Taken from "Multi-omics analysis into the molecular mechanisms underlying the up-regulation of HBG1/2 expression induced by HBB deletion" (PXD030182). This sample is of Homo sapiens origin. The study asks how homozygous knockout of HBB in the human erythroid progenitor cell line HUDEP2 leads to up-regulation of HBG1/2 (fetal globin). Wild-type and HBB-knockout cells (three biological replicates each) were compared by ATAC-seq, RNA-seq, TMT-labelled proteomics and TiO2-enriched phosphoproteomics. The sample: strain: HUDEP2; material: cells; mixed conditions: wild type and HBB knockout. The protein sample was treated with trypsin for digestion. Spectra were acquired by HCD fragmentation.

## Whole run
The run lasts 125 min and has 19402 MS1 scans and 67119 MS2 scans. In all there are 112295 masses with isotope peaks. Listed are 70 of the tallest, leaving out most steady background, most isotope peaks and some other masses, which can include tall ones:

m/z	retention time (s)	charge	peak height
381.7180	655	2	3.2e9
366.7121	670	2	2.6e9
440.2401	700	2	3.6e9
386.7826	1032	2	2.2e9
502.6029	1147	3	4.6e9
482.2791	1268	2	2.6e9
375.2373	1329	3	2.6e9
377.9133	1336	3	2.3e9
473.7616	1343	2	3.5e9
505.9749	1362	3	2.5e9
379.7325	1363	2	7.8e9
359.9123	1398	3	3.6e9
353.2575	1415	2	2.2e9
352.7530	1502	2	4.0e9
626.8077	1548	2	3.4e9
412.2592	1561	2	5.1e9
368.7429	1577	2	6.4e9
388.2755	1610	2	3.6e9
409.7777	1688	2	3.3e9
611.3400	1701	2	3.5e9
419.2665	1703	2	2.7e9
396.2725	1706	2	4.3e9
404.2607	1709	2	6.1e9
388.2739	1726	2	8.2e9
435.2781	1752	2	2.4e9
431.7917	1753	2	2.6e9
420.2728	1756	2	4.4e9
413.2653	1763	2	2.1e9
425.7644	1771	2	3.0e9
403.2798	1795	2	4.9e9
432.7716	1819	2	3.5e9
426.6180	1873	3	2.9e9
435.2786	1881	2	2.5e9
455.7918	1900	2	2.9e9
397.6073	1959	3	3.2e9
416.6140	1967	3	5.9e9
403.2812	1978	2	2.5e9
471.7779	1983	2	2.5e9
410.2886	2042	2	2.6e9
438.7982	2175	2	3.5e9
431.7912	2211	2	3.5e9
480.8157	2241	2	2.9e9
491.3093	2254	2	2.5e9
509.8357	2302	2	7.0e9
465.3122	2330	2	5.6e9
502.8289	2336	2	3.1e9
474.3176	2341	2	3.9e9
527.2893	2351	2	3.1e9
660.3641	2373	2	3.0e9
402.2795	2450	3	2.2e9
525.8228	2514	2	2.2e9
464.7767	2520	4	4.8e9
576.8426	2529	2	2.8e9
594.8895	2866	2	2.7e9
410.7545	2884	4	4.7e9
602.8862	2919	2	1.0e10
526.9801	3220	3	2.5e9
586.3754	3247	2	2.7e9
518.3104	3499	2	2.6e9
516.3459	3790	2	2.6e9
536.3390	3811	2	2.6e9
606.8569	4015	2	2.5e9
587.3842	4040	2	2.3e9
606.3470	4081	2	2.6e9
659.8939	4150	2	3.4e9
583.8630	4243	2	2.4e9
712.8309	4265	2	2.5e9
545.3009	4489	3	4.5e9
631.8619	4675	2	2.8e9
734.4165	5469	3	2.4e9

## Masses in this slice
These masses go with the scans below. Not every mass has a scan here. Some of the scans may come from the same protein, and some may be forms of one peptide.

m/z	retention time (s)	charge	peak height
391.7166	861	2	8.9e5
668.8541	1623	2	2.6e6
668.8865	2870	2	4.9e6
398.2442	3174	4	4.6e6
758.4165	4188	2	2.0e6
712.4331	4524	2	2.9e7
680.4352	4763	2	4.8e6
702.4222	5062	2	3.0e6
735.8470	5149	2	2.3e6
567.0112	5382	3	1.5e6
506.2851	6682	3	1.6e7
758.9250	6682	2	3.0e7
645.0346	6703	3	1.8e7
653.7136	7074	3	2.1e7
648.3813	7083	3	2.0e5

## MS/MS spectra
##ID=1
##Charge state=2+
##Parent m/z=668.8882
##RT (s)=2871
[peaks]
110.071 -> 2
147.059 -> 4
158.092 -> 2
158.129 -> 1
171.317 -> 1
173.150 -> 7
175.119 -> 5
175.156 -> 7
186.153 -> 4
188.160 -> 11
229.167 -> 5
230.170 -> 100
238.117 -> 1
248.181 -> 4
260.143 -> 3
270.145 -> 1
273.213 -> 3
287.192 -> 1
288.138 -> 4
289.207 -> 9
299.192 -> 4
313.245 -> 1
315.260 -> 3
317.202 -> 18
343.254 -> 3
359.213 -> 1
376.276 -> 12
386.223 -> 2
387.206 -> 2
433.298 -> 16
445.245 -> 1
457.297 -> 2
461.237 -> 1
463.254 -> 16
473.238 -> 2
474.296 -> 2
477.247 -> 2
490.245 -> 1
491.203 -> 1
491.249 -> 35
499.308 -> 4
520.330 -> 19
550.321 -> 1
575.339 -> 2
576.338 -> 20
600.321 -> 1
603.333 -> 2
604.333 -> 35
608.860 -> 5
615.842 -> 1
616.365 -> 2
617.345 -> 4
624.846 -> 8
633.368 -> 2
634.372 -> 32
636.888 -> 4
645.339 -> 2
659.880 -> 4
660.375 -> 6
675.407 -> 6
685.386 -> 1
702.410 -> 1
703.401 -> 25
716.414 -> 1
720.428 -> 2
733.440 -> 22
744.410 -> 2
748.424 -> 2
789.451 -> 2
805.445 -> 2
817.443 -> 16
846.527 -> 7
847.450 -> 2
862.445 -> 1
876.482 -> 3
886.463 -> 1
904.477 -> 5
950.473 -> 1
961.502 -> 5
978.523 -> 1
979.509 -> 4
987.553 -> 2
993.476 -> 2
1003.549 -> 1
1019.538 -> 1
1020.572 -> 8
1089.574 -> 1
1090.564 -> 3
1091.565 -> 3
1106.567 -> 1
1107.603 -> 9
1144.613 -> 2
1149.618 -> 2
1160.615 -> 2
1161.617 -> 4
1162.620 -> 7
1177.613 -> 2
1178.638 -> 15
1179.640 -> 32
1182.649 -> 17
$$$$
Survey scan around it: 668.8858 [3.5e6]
Fragment ions: {"230.17": "cleaved tag", "491.25": "b2", "604.33": "b3", "634.37": "y4", "703.40": "b4", "733.44": "y5", "576.34": "a3", "520.33": "y3", "317.20": "b1", "433.30": "y2", "817.44": "b5", "463.25": "a2", "376.28": "y1", "289.21": "a1", "1020.57": "y7", "846.53": "y6", "675.41": "a4", "660.38": "precursor-NH3++", "904.48": "b6", "961.50": "b7", "617.35": "y4-NH3", "659.88": "precursor-H2O++", "288.14": "internal C[+71.0371]L", "260.14": "internal C[+71.0371]L-CO", "876.48": "a6", "789.45": "a5", "473.24": "b2-H2O", "616.37": "y4-H2O", "387.21": "internal C[+71.0371]LV", "1003.55": "y7-NH3", "886.46": "b6-H2O", "685.39": "b4-H2O", "716.41": "y5-NH3"}
Peptide: [+229.1629]-SC[+71.0371]LVNSGK[+229.1629], 90%
Further peaks fit a co-eluting peptide: [TMT6plex]-LMTTGNNTVR, charge 2, m/z 668.37; its peaks: y1 175.12, b2 474.30, b3 575.34, b6 847.45, y9 993.48, b9 1161.62

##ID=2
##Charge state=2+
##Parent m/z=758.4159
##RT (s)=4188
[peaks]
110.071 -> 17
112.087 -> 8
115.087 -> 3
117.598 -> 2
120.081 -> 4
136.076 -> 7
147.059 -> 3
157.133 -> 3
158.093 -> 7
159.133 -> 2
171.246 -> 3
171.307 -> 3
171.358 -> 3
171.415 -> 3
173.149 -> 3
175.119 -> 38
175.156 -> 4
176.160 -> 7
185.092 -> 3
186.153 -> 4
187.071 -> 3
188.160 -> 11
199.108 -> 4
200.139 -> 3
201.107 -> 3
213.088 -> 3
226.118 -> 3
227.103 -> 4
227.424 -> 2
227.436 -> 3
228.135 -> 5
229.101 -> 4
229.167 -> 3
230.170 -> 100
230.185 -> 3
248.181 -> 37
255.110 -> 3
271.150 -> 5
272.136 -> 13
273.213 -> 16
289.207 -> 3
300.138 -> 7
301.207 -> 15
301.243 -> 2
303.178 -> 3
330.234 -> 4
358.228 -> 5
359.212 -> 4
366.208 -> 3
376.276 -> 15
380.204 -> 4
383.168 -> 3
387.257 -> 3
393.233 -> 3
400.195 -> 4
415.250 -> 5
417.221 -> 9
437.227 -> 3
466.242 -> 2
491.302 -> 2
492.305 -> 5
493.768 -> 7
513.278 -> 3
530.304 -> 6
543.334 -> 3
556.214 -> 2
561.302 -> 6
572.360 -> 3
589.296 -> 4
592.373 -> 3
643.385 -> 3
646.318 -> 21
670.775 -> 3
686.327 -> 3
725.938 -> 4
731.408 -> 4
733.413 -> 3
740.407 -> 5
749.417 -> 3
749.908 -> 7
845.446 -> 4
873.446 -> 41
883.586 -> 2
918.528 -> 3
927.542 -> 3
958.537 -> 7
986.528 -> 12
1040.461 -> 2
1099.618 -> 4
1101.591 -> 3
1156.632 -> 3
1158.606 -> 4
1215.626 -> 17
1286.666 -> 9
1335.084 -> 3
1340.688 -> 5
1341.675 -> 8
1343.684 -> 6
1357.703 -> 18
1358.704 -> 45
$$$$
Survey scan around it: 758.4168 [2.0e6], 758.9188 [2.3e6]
Fragment ions: {"230.17": "cleaved tag", "873.45": "b7", "175.12": "y1", "646.32": "b5", "1215.63": "y12", "273.21": "a1", "301.21": "b1", "272.14": "y2-NH3", "986.53": "b8", "417.22": "y4", "112.09": "Imm-R-NH3", "958.54": "a8", "158.09": "y1-NH3", "749.91": "precursor-NH3++", "530.30": "y5", "561.30": "a4", "358.23": "b2", "271.15": "y2-H2O", "740.41": "y7-NH3", "415.25": "b3", "845.45": "a7", "589.30": "b4", "400.20": "y4-NH3", "330.23": "a2", "1158.61": "y11", "1099.62": "b9", "643.39": "y6", "749.42": "precursor-H2O++", "927.54": "y9", "1156.63": "b10", "1101.59": "y10", "387.26": "a3", "513.28": "y5-NH3"}
Peptide: [+229.1629]-AGGC[+71.0371]GLNLIGANR, 90%

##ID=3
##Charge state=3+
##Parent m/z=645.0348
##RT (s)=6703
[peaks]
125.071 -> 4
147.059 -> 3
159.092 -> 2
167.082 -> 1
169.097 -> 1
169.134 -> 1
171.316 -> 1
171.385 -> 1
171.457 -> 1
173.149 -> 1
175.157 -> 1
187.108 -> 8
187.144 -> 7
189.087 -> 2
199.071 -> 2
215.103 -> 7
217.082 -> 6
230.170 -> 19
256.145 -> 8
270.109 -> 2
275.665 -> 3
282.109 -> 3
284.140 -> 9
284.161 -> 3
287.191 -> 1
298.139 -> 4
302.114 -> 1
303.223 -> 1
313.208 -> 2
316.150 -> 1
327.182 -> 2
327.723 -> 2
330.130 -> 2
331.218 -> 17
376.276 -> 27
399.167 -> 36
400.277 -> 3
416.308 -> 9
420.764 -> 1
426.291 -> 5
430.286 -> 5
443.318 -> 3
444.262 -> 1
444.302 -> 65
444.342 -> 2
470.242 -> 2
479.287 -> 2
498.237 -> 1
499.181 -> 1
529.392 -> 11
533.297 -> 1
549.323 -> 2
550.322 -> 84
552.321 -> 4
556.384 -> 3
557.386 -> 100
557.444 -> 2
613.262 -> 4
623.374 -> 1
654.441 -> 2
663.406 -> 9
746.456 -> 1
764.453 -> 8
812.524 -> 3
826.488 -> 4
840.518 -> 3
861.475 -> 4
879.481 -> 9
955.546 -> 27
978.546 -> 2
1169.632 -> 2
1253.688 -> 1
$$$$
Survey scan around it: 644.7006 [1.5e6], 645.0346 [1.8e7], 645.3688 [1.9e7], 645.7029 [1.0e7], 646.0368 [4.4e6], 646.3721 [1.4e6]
Fragment ions: {"557.39": "b3", "550.32": "y2", "444.30": "b2", "399.17": "internal PWD", "955.55": "b6", "376.28": "y1", "230.17": "cleaved tag", "331.22": "b1", "529.39": "a3", "416.31": "a2", "663.41": "y3", "284.14": "internal PW", "879.48": "y5", "764.45": "y4", "256.15": "internal PW-CO", "187.11": "internal DV-CO", "215.10": "internal DV", "217.08": "internal DT", "426.29": "b2-H2O", "613.26": "internal PWDVD", "298.14": "internal VDT-H2O", "861.48": "y5-H2O", "840.52": "b5", "812.52": "a5", "275.67": "y2++", "159.09": "Imm-W", "199.07": "internal DT-H2O", "1169.63": "b8", "654.44": "b4", "330.13": "internal DVD", "189.09": "internal DT-CO", "978.55": "y6", "533.30": "y2-NH3", "303.22": "a1", "302.11": "internal WD", "316.15": "internal VDT", "498.24": "internal PWDV"}
Peptide: [+229.1629]-TIIPWDVDTIC[+71.0371]K[+229.1629], 90%

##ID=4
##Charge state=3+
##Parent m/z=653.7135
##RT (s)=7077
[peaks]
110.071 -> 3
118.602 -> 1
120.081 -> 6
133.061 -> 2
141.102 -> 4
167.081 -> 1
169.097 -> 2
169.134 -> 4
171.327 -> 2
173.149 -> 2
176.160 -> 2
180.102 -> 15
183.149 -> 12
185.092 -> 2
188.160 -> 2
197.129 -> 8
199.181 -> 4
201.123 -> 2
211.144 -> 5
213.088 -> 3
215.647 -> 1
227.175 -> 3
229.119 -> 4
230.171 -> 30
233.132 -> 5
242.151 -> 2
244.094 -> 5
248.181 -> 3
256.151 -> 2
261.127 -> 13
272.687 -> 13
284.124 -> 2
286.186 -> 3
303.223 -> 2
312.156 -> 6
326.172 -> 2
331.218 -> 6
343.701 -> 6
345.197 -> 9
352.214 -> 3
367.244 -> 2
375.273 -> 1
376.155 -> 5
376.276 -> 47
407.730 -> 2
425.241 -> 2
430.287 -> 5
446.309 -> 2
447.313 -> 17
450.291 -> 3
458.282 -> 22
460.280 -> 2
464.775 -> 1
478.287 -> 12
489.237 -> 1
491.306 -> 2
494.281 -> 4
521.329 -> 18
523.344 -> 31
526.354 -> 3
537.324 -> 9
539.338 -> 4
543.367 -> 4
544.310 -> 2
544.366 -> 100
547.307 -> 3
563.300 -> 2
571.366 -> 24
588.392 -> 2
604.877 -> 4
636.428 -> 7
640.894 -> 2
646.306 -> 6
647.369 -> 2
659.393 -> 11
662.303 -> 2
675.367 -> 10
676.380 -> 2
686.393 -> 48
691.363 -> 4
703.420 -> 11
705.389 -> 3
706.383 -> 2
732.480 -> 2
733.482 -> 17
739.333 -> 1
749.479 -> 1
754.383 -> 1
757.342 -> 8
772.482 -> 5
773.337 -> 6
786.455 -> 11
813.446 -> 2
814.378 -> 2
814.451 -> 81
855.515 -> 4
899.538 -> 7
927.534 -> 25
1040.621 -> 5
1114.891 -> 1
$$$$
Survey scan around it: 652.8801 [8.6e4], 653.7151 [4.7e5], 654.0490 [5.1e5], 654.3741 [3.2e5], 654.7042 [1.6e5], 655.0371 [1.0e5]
Fragment ions: {"544.37": "y3", "814.45": "b5", "686.39": "b4", "376.28": "y1", "230.17": "cleaved tag", "927.53": "b6", "571.37": "b3", "458.28": "b2", "447.31": "y2", "272.69": "y3++", "261.13": "internal LM[Oxidation]", "659.39": "y4", "786.46": "a5", "345.20": "b1", "899.54": "a6", "244.09": "internal DQ", "233.13": "internal LM[Oxidation]-CO", "376.16": "internal M[Oxidation]LD", "772.48": "y5", "1040.62": "b7", "430.29": "a2", "543.37": "a3", "229.12": "internal LD", "141.10": "internal PA-CO", "855.52": "y6-CH4SO", "199.18": "internal LL-CO", "227.18": "internal LL", "213.09": "internal DP", "526.35": "y3-H2O", "326.17": "internal LDP", "185.09": "internal DP-CO", "201.12": "internal LD-CO", "169.10": "internal PA", "242.15": "internal QI", "284.12": "internal DPA", "489.24": "internal LM[Oxidation]LD", "215.65": "y2-NH3++"}
Peptide: [TMT6plex]-DLLDQILM[Oxidation]LDPAK[TMT6plex], 99%

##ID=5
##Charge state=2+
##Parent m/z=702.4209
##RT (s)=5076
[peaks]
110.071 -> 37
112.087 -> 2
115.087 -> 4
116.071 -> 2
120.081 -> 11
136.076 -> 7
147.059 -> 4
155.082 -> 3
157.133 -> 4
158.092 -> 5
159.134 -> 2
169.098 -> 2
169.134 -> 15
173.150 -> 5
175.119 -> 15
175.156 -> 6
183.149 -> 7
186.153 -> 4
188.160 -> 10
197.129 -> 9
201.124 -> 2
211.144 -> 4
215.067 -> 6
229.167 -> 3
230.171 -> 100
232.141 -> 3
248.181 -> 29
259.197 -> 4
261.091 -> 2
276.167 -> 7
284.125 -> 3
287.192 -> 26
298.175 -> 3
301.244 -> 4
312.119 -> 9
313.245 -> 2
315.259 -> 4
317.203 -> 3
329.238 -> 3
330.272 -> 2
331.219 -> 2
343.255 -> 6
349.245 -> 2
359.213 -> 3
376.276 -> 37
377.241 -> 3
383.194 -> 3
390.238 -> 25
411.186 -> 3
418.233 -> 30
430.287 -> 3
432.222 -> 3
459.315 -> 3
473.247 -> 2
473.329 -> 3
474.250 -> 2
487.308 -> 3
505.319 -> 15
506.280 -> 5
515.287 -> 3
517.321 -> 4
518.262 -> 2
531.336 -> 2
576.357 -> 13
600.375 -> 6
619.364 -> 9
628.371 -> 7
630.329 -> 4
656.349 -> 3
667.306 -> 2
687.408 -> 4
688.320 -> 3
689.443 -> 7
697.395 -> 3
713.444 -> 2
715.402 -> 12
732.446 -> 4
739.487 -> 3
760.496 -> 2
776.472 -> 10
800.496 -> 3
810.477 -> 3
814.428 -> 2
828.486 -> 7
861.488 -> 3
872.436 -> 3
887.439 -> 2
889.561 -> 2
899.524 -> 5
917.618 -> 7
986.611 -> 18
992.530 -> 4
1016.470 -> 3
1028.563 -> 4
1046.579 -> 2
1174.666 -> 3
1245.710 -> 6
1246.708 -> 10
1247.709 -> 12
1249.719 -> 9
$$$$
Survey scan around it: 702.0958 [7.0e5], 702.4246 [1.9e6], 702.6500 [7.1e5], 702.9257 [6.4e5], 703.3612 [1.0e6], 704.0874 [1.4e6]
Fragment ions: {"230.17": "cleaved tag", "376.28": "y1", "418.23": "b2", "287.19": "b1", "390.24": "a2", "986.61": "y7", "505.32": "y2", "576.36": "y3", "715.40": "b5", "776.47": "y5", "628.37": "b4", "689.44": "y4", "828.49": "b6", "600.38": "a4", "899.52": "b7", "1028.56": "b8", "259.20": "a1", "687.41": "a5", "800.50": "a6", "298.18": "internal PLS", "515.29": "b3", "697.40": "b5-H2O", "487.31": "y2-H2O", "810.48": "b6-H2O", "889.56": "y6"}
Peptide: [TMT6plex]-GMPLSLAEK[TMT6plex], 99%

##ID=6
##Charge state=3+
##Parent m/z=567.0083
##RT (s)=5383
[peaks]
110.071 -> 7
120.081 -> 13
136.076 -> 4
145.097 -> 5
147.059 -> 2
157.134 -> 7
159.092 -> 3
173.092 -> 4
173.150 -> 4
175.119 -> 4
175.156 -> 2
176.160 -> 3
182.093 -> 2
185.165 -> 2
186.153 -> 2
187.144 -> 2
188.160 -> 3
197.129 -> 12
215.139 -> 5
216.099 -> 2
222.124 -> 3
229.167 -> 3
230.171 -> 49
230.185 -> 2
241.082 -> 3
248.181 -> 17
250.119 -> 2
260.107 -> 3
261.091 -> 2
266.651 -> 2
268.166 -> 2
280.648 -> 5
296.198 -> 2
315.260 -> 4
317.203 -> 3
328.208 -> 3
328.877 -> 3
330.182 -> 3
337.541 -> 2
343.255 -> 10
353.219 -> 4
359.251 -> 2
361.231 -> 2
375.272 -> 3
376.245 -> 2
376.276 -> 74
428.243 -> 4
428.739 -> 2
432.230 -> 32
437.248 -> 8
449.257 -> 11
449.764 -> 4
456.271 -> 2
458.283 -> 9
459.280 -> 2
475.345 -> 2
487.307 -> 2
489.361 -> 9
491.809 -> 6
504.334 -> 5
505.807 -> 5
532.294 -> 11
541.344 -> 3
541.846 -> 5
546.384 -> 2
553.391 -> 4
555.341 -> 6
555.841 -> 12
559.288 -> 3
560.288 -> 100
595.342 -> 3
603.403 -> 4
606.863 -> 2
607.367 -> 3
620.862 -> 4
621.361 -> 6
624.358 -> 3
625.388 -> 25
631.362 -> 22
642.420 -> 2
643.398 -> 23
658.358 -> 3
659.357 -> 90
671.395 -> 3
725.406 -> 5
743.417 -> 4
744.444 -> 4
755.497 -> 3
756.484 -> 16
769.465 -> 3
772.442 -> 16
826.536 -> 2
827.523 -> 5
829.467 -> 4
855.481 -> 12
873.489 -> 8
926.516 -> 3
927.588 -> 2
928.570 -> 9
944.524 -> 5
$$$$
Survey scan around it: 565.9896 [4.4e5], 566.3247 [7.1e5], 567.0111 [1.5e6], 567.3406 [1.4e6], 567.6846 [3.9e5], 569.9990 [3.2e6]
Fragment ions: no assignments
Peptide: unknown

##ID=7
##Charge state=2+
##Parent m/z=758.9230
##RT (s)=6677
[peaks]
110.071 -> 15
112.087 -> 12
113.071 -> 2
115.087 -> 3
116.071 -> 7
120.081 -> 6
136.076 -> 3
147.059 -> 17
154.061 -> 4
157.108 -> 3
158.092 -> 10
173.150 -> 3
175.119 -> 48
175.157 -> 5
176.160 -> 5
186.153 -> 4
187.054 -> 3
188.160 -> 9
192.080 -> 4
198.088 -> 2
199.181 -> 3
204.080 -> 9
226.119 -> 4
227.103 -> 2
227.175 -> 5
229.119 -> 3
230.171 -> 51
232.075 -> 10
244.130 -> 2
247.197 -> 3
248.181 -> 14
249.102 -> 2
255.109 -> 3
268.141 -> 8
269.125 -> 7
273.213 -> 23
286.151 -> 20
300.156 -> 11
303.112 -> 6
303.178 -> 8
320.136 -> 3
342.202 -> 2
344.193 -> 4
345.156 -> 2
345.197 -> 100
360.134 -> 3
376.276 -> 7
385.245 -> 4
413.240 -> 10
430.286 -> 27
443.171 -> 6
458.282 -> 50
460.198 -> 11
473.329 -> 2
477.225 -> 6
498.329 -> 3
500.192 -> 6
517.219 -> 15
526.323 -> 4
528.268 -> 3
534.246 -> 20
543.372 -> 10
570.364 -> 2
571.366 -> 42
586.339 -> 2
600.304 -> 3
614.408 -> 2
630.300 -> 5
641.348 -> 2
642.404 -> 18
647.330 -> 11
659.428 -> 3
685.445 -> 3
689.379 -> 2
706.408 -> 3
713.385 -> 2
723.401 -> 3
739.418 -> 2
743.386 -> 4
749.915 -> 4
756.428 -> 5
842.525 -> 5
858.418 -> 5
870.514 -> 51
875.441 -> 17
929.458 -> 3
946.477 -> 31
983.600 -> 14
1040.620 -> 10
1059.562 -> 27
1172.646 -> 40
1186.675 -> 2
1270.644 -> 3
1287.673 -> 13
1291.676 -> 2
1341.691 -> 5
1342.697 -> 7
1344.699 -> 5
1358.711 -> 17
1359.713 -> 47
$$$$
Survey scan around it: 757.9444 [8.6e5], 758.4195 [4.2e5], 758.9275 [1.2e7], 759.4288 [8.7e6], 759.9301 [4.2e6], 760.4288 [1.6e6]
Fragment ions: {"345.20": "b1", "870.51": "b6", "230.17": "cleaved tag", "458.28": "b2", "175.12": "y1", "571.37": "b3", "1172.65": "y10", "946.48": "y8", "430.29": "a2", "1059.56": "y9", "286.15": "y2-NH3", "534.25": "y4", "642.40": "b4", "875.44": "y7", "517.22": "y4-NH3", "983.60": "b7", "112.09": "Imm-R-NH3", "647.33": "y5", "300.16": "internal LAD", "460.20": "y3-NH3", "1040.62": "b8", "413.24": "internal LLAD", "158.09": "y1-NH3", "232.08": "internal GC[+71.0371]", "543.37": "a3", "204.08": "internal GC[+71.0371]-CO", "303.18": "y2", "477.23": "y3", "303.11": "internal C[+71.0371]Q", "858.42": "y7-NH3", "630.30": "y5-NH3", "842.53": "a6", "227.18": "internal LL", "743.39": "y6-NH3", "749.92": "precursor-H2O++", "360.13": "internal GC[+71.0371]Q", "229.12": "internal DL", "199.18": "internal LL-CO", "929.46": "y8-NH3", "157.11": "y1-H2O", "342.20": "internal DLI", "614.41": "a4", "739.42": "b5-H2O"}
Peptide: [+229.1629]-DLLADLIGC[+71.0371]QR, 90%

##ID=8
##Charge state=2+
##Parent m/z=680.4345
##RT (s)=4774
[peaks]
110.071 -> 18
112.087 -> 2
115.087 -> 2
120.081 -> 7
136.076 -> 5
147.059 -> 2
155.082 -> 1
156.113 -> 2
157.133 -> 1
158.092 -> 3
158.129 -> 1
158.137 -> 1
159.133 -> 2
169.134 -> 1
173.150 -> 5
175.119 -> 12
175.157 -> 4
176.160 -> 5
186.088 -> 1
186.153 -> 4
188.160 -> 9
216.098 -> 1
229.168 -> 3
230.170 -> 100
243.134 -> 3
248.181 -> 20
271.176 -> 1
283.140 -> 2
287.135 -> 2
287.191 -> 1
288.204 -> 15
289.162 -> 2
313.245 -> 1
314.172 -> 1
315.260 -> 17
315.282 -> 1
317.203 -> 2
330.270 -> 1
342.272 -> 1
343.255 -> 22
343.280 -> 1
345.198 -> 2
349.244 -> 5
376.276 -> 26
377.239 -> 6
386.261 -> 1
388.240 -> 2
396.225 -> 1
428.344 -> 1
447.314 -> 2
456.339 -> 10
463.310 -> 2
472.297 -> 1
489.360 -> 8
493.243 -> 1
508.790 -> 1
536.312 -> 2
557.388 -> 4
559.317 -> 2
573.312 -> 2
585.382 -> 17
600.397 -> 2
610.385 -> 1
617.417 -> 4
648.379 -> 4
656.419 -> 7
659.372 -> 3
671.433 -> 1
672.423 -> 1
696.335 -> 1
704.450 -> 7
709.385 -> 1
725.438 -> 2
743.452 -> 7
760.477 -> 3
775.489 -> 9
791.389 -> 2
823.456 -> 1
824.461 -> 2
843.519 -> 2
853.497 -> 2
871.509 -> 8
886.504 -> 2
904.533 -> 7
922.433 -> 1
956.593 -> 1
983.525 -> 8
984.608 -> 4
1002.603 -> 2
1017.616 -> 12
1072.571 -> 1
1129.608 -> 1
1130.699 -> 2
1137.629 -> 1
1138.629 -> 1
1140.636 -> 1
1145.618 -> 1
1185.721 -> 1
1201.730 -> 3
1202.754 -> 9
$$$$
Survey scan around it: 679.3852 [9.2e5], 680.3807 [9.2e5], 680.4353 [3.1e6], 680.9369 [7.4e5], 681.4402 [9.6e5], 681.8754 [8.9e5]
Fragment ions: {"230.17": "cleaved tag", "376.28": "y1", "343.26": "b1", "315.26": "a1", "585.38": "b3", "1017.62": "y7", "456.34": "b2", "775.49": "y5", "489.36": "y2", "871.51": "b6", "904.53": "y6", "704.45": "y4", "656.42": "b4", "743.45": "b5", "557.39": "a3", "617.42": "y3", "853.50": "b6-H2O", "843.52": "a6", "600.40": "y3-NH3", "725.44": "b5-H2O", "287.14": "internal ASQ", "428.34": "a2", "671.43": "precursor-H2O++", "314.17": "internal LEA"}
Peptide: [TMT6plex]-ILEASQLK[TMT6plex], 99%

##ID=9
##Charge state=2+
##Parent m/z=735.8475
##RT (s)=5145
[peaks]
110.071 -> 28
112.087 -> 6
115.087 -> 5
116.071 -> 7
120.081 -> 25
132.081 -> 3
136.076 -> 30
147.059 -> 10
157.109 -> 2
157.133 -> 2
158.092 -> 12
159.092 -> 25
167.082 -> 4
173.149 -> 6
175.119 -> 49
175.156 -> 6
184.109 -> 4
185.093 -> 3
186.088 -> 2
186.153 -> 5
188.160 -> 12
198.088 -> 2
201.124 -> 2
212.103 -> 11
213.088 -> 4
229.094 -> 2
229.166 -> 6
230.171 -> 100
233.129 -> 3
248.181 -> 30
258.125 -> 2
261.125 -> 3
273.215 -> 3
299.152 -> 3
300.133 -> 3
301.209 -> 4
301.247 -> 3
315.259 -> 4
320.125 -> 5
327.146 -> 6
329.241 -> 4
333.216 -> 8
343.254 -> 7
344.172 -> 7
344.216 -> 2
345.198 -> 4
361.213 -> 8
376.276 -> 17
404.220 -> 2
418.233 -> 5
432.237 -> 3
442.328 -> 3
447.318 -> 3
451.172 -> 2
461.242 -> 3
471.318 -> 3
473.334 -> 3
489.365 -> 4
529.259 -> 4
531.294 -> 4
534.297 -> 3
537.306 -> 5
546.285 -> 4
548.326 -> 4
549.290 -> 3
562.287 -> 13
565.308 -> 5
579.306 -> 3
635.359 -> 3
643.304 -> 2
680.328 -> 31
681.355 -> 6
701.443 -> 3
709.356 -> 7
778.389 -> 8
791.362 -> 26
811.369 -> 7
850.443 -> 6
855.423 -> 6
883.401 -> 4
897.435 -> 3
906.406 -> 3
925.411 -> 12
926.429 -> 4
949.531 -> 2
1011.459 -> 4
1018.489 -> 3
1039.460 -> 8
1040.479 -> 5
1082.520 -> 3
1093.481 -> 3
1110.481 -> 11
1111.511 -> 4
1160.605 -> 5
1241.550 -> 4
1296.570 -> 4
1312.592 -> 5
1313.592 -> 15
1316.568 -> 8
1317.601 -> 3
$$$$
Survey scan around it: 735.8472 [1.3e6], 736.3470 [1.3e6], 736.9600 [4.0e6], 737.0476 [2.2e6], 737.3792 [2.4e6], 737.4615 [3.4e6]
Fragment ions: {"230.17": "cleaved tag", "175.12": "y1", "680.33": "b4", "791.36": "y6", "159.09": "Imm-W", "120.08": "Imm-F", "925.41": "b6", "158.09": "y1-NH3", "1110.48": "b8", "361.21": "b1", "1039.46": "b7", "333.22": "a1", "344.17": "y2-NH3", "811.37": "b5", "112.09": "Imm-R-NH3", "418.23": "b2", "537.31": "a3", "320.13": "internal GFD", "565.31": "b3", "1011.46": "a7", "529.26": "y4-NH3", "1296.57": "b9", "546.29": "y4", "906.41": "y7", "300.13": "internal NNA", "432.24": "y3", "1093.48": "b8-NH3", "157.11": "y1-H2O", "643.30": "y5-NH3"}
Peptide: [TMT6plex]-MGFDMNNAWR, 99%

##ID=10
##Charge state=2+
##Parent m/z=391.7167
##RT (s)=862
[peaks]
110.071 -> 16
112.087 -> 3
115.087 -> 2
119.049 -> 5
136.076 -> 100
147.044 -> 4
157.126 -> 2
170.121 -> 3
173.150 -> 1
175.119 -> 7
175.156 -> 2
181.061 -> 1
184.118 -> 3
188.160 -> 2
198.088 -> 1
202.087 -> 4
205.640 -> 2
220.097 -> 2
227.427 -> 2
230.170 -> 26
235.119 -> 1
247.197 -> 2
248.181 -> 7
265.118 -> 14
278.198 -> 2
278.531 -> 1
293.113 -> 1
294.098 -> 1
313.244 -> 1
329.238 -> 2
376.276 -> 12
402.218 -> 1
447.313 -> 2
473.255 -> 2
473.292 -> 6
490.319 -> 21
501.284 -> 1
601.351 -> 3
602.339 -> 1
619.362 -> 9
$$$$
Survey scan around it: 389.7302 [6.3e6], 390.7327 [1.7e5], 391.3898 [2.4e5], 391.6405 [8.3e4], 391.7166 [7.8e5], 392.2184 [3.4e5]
Fragment ions: no assignments
Peptide: no reliable match

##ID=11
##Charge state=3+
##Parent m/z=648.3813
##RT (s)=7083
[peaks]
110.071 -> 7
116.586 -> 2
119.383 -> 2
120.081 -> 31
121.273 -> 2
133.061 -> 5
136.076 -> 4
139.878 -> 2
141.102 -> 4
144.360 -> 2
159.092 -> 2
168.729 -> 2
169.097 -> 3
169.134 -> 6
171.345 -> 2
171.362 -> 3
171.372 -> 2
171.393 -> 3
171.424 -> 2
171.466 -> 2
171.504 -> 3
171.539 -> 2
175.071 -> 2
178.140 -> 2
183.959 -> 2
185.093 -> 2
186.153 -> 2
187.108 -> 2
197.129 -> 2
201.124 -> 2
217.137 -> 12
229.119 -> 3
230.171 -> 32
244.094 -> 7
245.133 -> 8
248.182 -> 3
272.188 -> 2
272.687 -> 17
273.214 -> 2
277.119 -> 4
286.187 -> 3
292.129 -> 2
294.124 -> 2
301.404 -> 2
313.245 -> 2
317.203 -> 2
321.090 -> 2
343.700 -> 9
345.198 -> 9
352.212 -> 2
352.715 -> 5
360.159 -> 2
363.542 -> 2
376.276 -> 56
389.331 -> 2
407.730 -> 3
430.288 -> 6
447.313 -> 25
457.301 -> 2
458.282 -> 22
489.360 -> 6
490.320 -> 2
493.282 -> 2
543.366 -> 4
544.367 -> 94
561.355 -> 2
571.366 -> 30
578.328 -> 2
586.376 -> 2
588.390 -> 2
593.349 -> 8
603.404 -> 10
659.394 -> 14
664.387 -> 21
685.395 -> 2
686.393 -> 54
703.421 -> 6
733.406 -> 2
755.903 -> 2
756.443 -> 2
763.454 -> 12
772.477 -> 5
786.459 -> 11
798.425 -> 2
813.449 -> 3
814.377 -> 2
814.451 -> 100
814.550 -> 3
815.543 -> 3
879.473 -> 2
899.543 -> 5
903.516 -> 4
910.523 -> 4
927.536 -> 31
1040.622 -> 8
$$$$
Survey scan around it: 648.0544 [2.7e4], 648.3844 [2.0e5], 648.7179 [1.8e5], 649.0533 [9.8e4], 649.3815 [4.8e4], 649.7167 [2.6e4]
Against scan 4, this peptide measures about 16.00 Da lighter. The peaks in common include that scan's b6, b7, y1, y2, y3, y3++, y4 and y5.
Fragment ions: {"814.45": "b5", "544.37": "y3", "376.28": "y1", "686.39": "b4", "230.17": "cleaved tag", "927.54": "b6", "571.37": "b3", "447.31": "y2", "458.28": "b2", "272.69": "y3++", "659.39": "y4", "217.14": "internal LM-CO", "786.46": "a5", "345.20": "b1", "1040.62": "b7", "245.13": "internal LM", "244.09": "internal DQ", "430.29": "a2", "772.48": "y5", "899.54": "a6", "543.37": "a3", "141.10": "internal PA-CO", "903.52": "y6", "169.10": "internal PA", "229.12": "internal LD", "317.20": "a1", "360.16": "internal MLD", "201.12": "internal LD-CO"}
Peptide: [TMT6plex]-DLLDQILMLDPAK[TMT6plex], 99%

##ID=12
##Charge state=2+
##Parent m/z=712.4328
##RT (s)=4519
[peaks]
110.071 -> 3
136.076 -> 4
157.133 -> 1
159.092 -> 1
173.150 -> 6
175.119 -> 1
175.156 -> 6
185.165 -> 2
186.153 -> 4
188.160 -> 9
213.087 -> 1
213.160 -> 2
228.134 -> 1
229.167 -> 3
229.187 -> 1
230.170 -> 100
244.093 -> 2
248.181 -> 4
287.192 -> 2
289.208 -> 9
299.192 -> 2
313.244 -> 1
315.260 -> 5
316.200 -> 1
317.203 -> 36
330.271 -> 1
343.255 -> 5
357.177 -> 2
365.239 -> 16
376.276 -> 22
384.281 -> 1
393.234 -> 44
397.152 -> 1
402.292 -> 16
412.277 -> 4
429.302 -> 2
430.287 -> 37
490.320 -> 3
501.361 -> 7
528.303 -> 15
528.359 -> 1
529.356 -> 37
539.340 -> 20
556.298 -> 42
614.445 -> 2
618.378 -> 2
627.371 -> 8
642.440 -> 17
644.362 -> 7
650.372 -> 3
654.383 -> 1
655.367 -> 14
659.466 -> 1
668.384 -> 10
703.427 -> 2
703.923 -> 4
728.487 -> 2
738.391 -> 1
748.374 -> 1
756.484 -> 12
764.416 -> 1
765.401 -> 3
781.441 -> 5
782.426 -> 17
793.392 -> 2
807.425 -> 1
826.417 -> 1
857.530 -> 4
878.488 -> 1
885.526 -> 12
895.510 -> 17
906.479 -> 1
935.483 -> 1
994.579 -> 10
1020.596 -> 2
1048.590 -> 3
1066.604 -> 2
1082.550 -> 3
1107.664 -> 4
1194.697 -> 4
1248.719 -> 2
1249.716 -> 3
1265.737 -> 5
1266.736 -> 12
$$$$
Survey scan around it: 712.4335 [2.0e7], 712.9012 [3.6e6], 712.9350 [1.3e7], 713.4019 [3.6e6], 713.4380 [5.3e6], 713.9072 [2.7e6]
Fragment ions: {"230.17": "cleaved tag", "430.29": "b2", "529.36": "b3", "317.20": "b1", "376.28": "y1", "539.34": "y2", "642.44": "b4", "895.51": "y5", "782.43": "y4", "402.29": "a2", "885.53": "b6", "756.48": "b5", "668.38": "y3", "994.58": "y6", "289.21": "a1", "501.36": "a3", "857.53": "a6", "703.92": "precursor-NH3++", "412.28": "b2-H2O", "1107.66": "y7", "136.08": "Imm-Y", "1048.59": "b7", "650.37": "y3-H2O", "765.40": "y4-NH3", "614.45": "a4", "728.49": "a5", "244.09": "internal NE", "703.43": "precursor-H2O++", "1020.60": "a7", "357.18": "internal LNE", "213.16": "internal IV", "185.17": "internal IV-CO", "228.13": "internal LN", "764.42": "y4-H2O", "878.49": "y5-NH3"}
Peptide: [TMT6plex]-SIVLNEYK[TMT6plex], 99%

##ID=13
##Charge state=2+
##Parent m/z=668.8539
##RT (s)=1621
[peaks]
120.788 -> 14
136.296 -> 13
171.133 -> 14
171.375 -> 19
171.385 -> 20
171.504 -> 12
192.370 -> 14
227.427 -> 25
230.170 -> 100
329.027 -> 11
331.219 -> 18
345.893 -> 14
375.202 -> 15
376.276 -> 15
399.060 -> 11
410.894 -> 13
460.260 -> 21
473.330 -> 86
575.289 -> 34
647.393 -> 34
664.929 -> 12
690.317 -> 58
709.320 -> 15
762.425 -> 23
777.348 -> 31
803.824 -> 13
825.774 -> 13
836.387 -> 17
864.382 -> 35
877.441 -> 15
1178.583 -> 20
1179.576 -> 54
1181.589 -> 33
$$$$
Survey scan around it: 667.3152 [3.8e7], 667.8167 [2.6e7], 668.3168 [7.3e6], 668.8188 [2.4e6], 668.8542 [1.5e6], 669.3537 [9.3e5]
Fragment ions: {"230.17": "cleaved tag", "473.33": "y2", "690.32": "b4", "864.38": "b6", "647.39": "y4", "575.29": "b3", "777.35": "b5", "762.43": "y5", "460.26": "b2", "331.22": "b1", "836.39": "a6", "376.28": "y1", "877.44": "y6"}
Peptide: [TMT6plex]-TEDDSSPK[TMT6plex], 99%

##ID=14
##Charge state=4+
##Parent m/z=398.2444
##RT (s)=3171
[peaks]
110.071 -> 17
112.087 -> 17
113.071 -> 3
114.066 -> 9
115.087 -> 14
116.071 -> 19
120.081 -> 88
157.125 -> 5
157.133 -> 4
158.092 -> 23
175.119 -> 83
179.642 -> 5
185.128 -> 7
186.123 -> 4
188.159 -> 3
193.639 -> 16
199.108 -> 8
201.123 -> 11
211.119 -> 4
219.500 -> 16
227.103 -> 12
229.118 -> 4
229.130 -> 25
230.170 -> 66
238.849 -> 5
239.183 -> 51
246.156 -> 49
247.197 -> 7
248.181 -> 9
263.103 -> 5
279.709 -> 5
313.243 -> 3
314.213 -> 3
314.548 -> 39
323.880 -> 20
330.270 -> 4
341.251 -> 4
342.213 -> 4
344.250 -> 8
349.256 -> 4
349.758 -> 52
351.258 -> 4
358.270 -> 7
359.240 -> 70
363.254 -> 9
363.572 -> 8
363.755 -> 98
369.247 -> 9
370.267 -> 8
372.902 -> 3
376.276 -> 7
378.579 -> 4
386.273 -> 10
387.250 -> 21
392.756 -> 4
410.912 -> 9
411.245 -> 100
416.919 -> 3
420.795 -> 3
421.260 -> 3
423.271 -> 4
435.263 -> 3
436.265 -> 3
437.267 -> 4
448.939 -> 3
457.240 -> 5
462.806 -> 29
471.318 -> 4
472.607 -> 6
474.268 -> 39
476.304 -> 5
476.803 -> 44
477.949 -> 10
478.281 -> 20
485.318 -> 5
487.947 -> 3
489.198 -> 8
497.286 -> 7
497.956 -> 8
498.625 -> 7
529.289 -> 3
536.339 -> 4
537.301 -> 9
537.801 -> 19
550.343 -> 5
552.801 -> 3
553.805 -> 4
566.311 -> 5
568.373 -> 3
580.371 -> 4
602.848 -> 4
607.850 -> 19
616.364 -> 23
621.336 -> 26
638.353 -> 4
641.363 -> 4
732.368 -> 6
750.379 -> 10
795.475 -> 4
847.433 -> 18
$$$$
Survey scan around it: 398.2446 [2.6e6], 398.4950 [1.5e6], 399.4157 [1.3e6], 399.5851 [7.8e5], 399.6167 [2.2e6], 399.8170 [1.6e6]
Fragment ions: {"411.25": "b6+++", "363.76": "b2-NH3++", "120.08": "Imm-F", "175.12": "y1", "359.24": "y3", "230.17": "cleaved tag", "246.16": "y2", "476.80": "b4-NH3++", "474.27": "y4", "621.34": "y5", "229.13": "y2-NH3", "158.09": "y1-NH3", "616.36": "b6++", "323.88": "b4+++", "607.85": "b6-NH3++", "847.43": "y7", "112.09": "Imm-R-NH3", "193.64": "b1++", "227.10": "internal PE", "201.12": "internal DI-CO", "750.38": "y6", "386.27": "b1", "489.20": "internal PEFD", "199.11": "internal PE-CO", "185.13": "internal IA", "732.37": "y6-H2O", "485.32": "b4++", "263.10": "internal FD", "457.24": "y4-NH3", "550.34": "b5-NH3++", "157.13": "internal IA-CO", "342.21": "y3-NH3", "795.48": "precursor++", "602.85": "y8++", "229.12": "internal DI", "420.80": "b3++", "448.94": "b7+++", "372.90": "b5+++"}
Peptide: [TMT6plex]-RK[TMT6plex]PEFDIAR, 99%

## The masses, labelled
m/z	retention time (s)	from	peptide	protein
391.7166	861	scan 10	unknown	-
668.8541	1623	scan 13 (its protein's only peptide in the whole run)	[TMT6plex]-TEDDSSPK[TMT6plex]	SLC16A7 (rests on one peptide)
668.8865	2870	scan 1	[+229.1629]-SC[+71.0371]LVNSGK[+229.1629]	MTMR3
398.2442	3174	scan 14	[TMT6plex]-RK[TMT6plex]PEFDIAR	TMC6
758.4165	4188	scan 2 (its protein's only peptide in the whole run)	[+229.1629]-AGGC[+71.0371]GLNLIGANR	RAD54L (rests on one peptide)
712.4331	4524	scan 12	[TMT6plex]-SIVLNEYK[TMT6plex]	PNPT1
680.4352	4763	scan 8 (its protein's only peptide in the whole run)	[TMT6plex]-ILEASQLK[TMT6plex]	POLRMT (rests on one peptide)
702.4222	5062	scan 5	[TMT6plex]-GMPLSLAEK[TMT6plex]	TMC6
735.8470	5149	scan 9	[TMT6plex]-MGFDMNNAWR	MTMR3
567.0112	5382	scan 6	unknown	-
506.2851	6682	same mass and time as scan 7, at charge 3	[+229.1629]-DLLADLIGC[+71.0371]QR	PRP4K
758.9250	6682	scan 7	[+229.1629]-DLLADLIGC[+71.0371]QR	PRP4K
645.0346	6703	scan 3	[+229.1629]-TIIPWDVDTIC[+71.0371]K[+229.1629]	BCKDHB
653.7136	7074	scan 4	[TMT6plex]-DLLDQILM[Oxidation]LDPAK[TMT6plex]	PRP4K
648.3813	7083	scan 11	[TMT6plex]-DLLDQILMLDPAK[TMT6plex]	PRP4K

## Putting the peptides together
- Scans 1 and 9: 2 peptides of Phosphatidylinositol-3,5-bisphosphate 3-phosphatase MTMR3 (MTMR3, Q13615). These scans cover residues 168-177 and 866-873 of its 1198 residues.
- Scans 4, 7 and 11: 2 peptides of Serine/threonine-protein kinase PRP4 homolog (PRP4K, Q13523). These scans cover residues 954-964 and 978-990 of its 1007 residues.
- Scans 5 and 14: 2 peptides of Transmembrane channel-like protein 6 (TMC6, Q7Z403). These scans cover residues 167-175 and 583-591 of its 805 residues.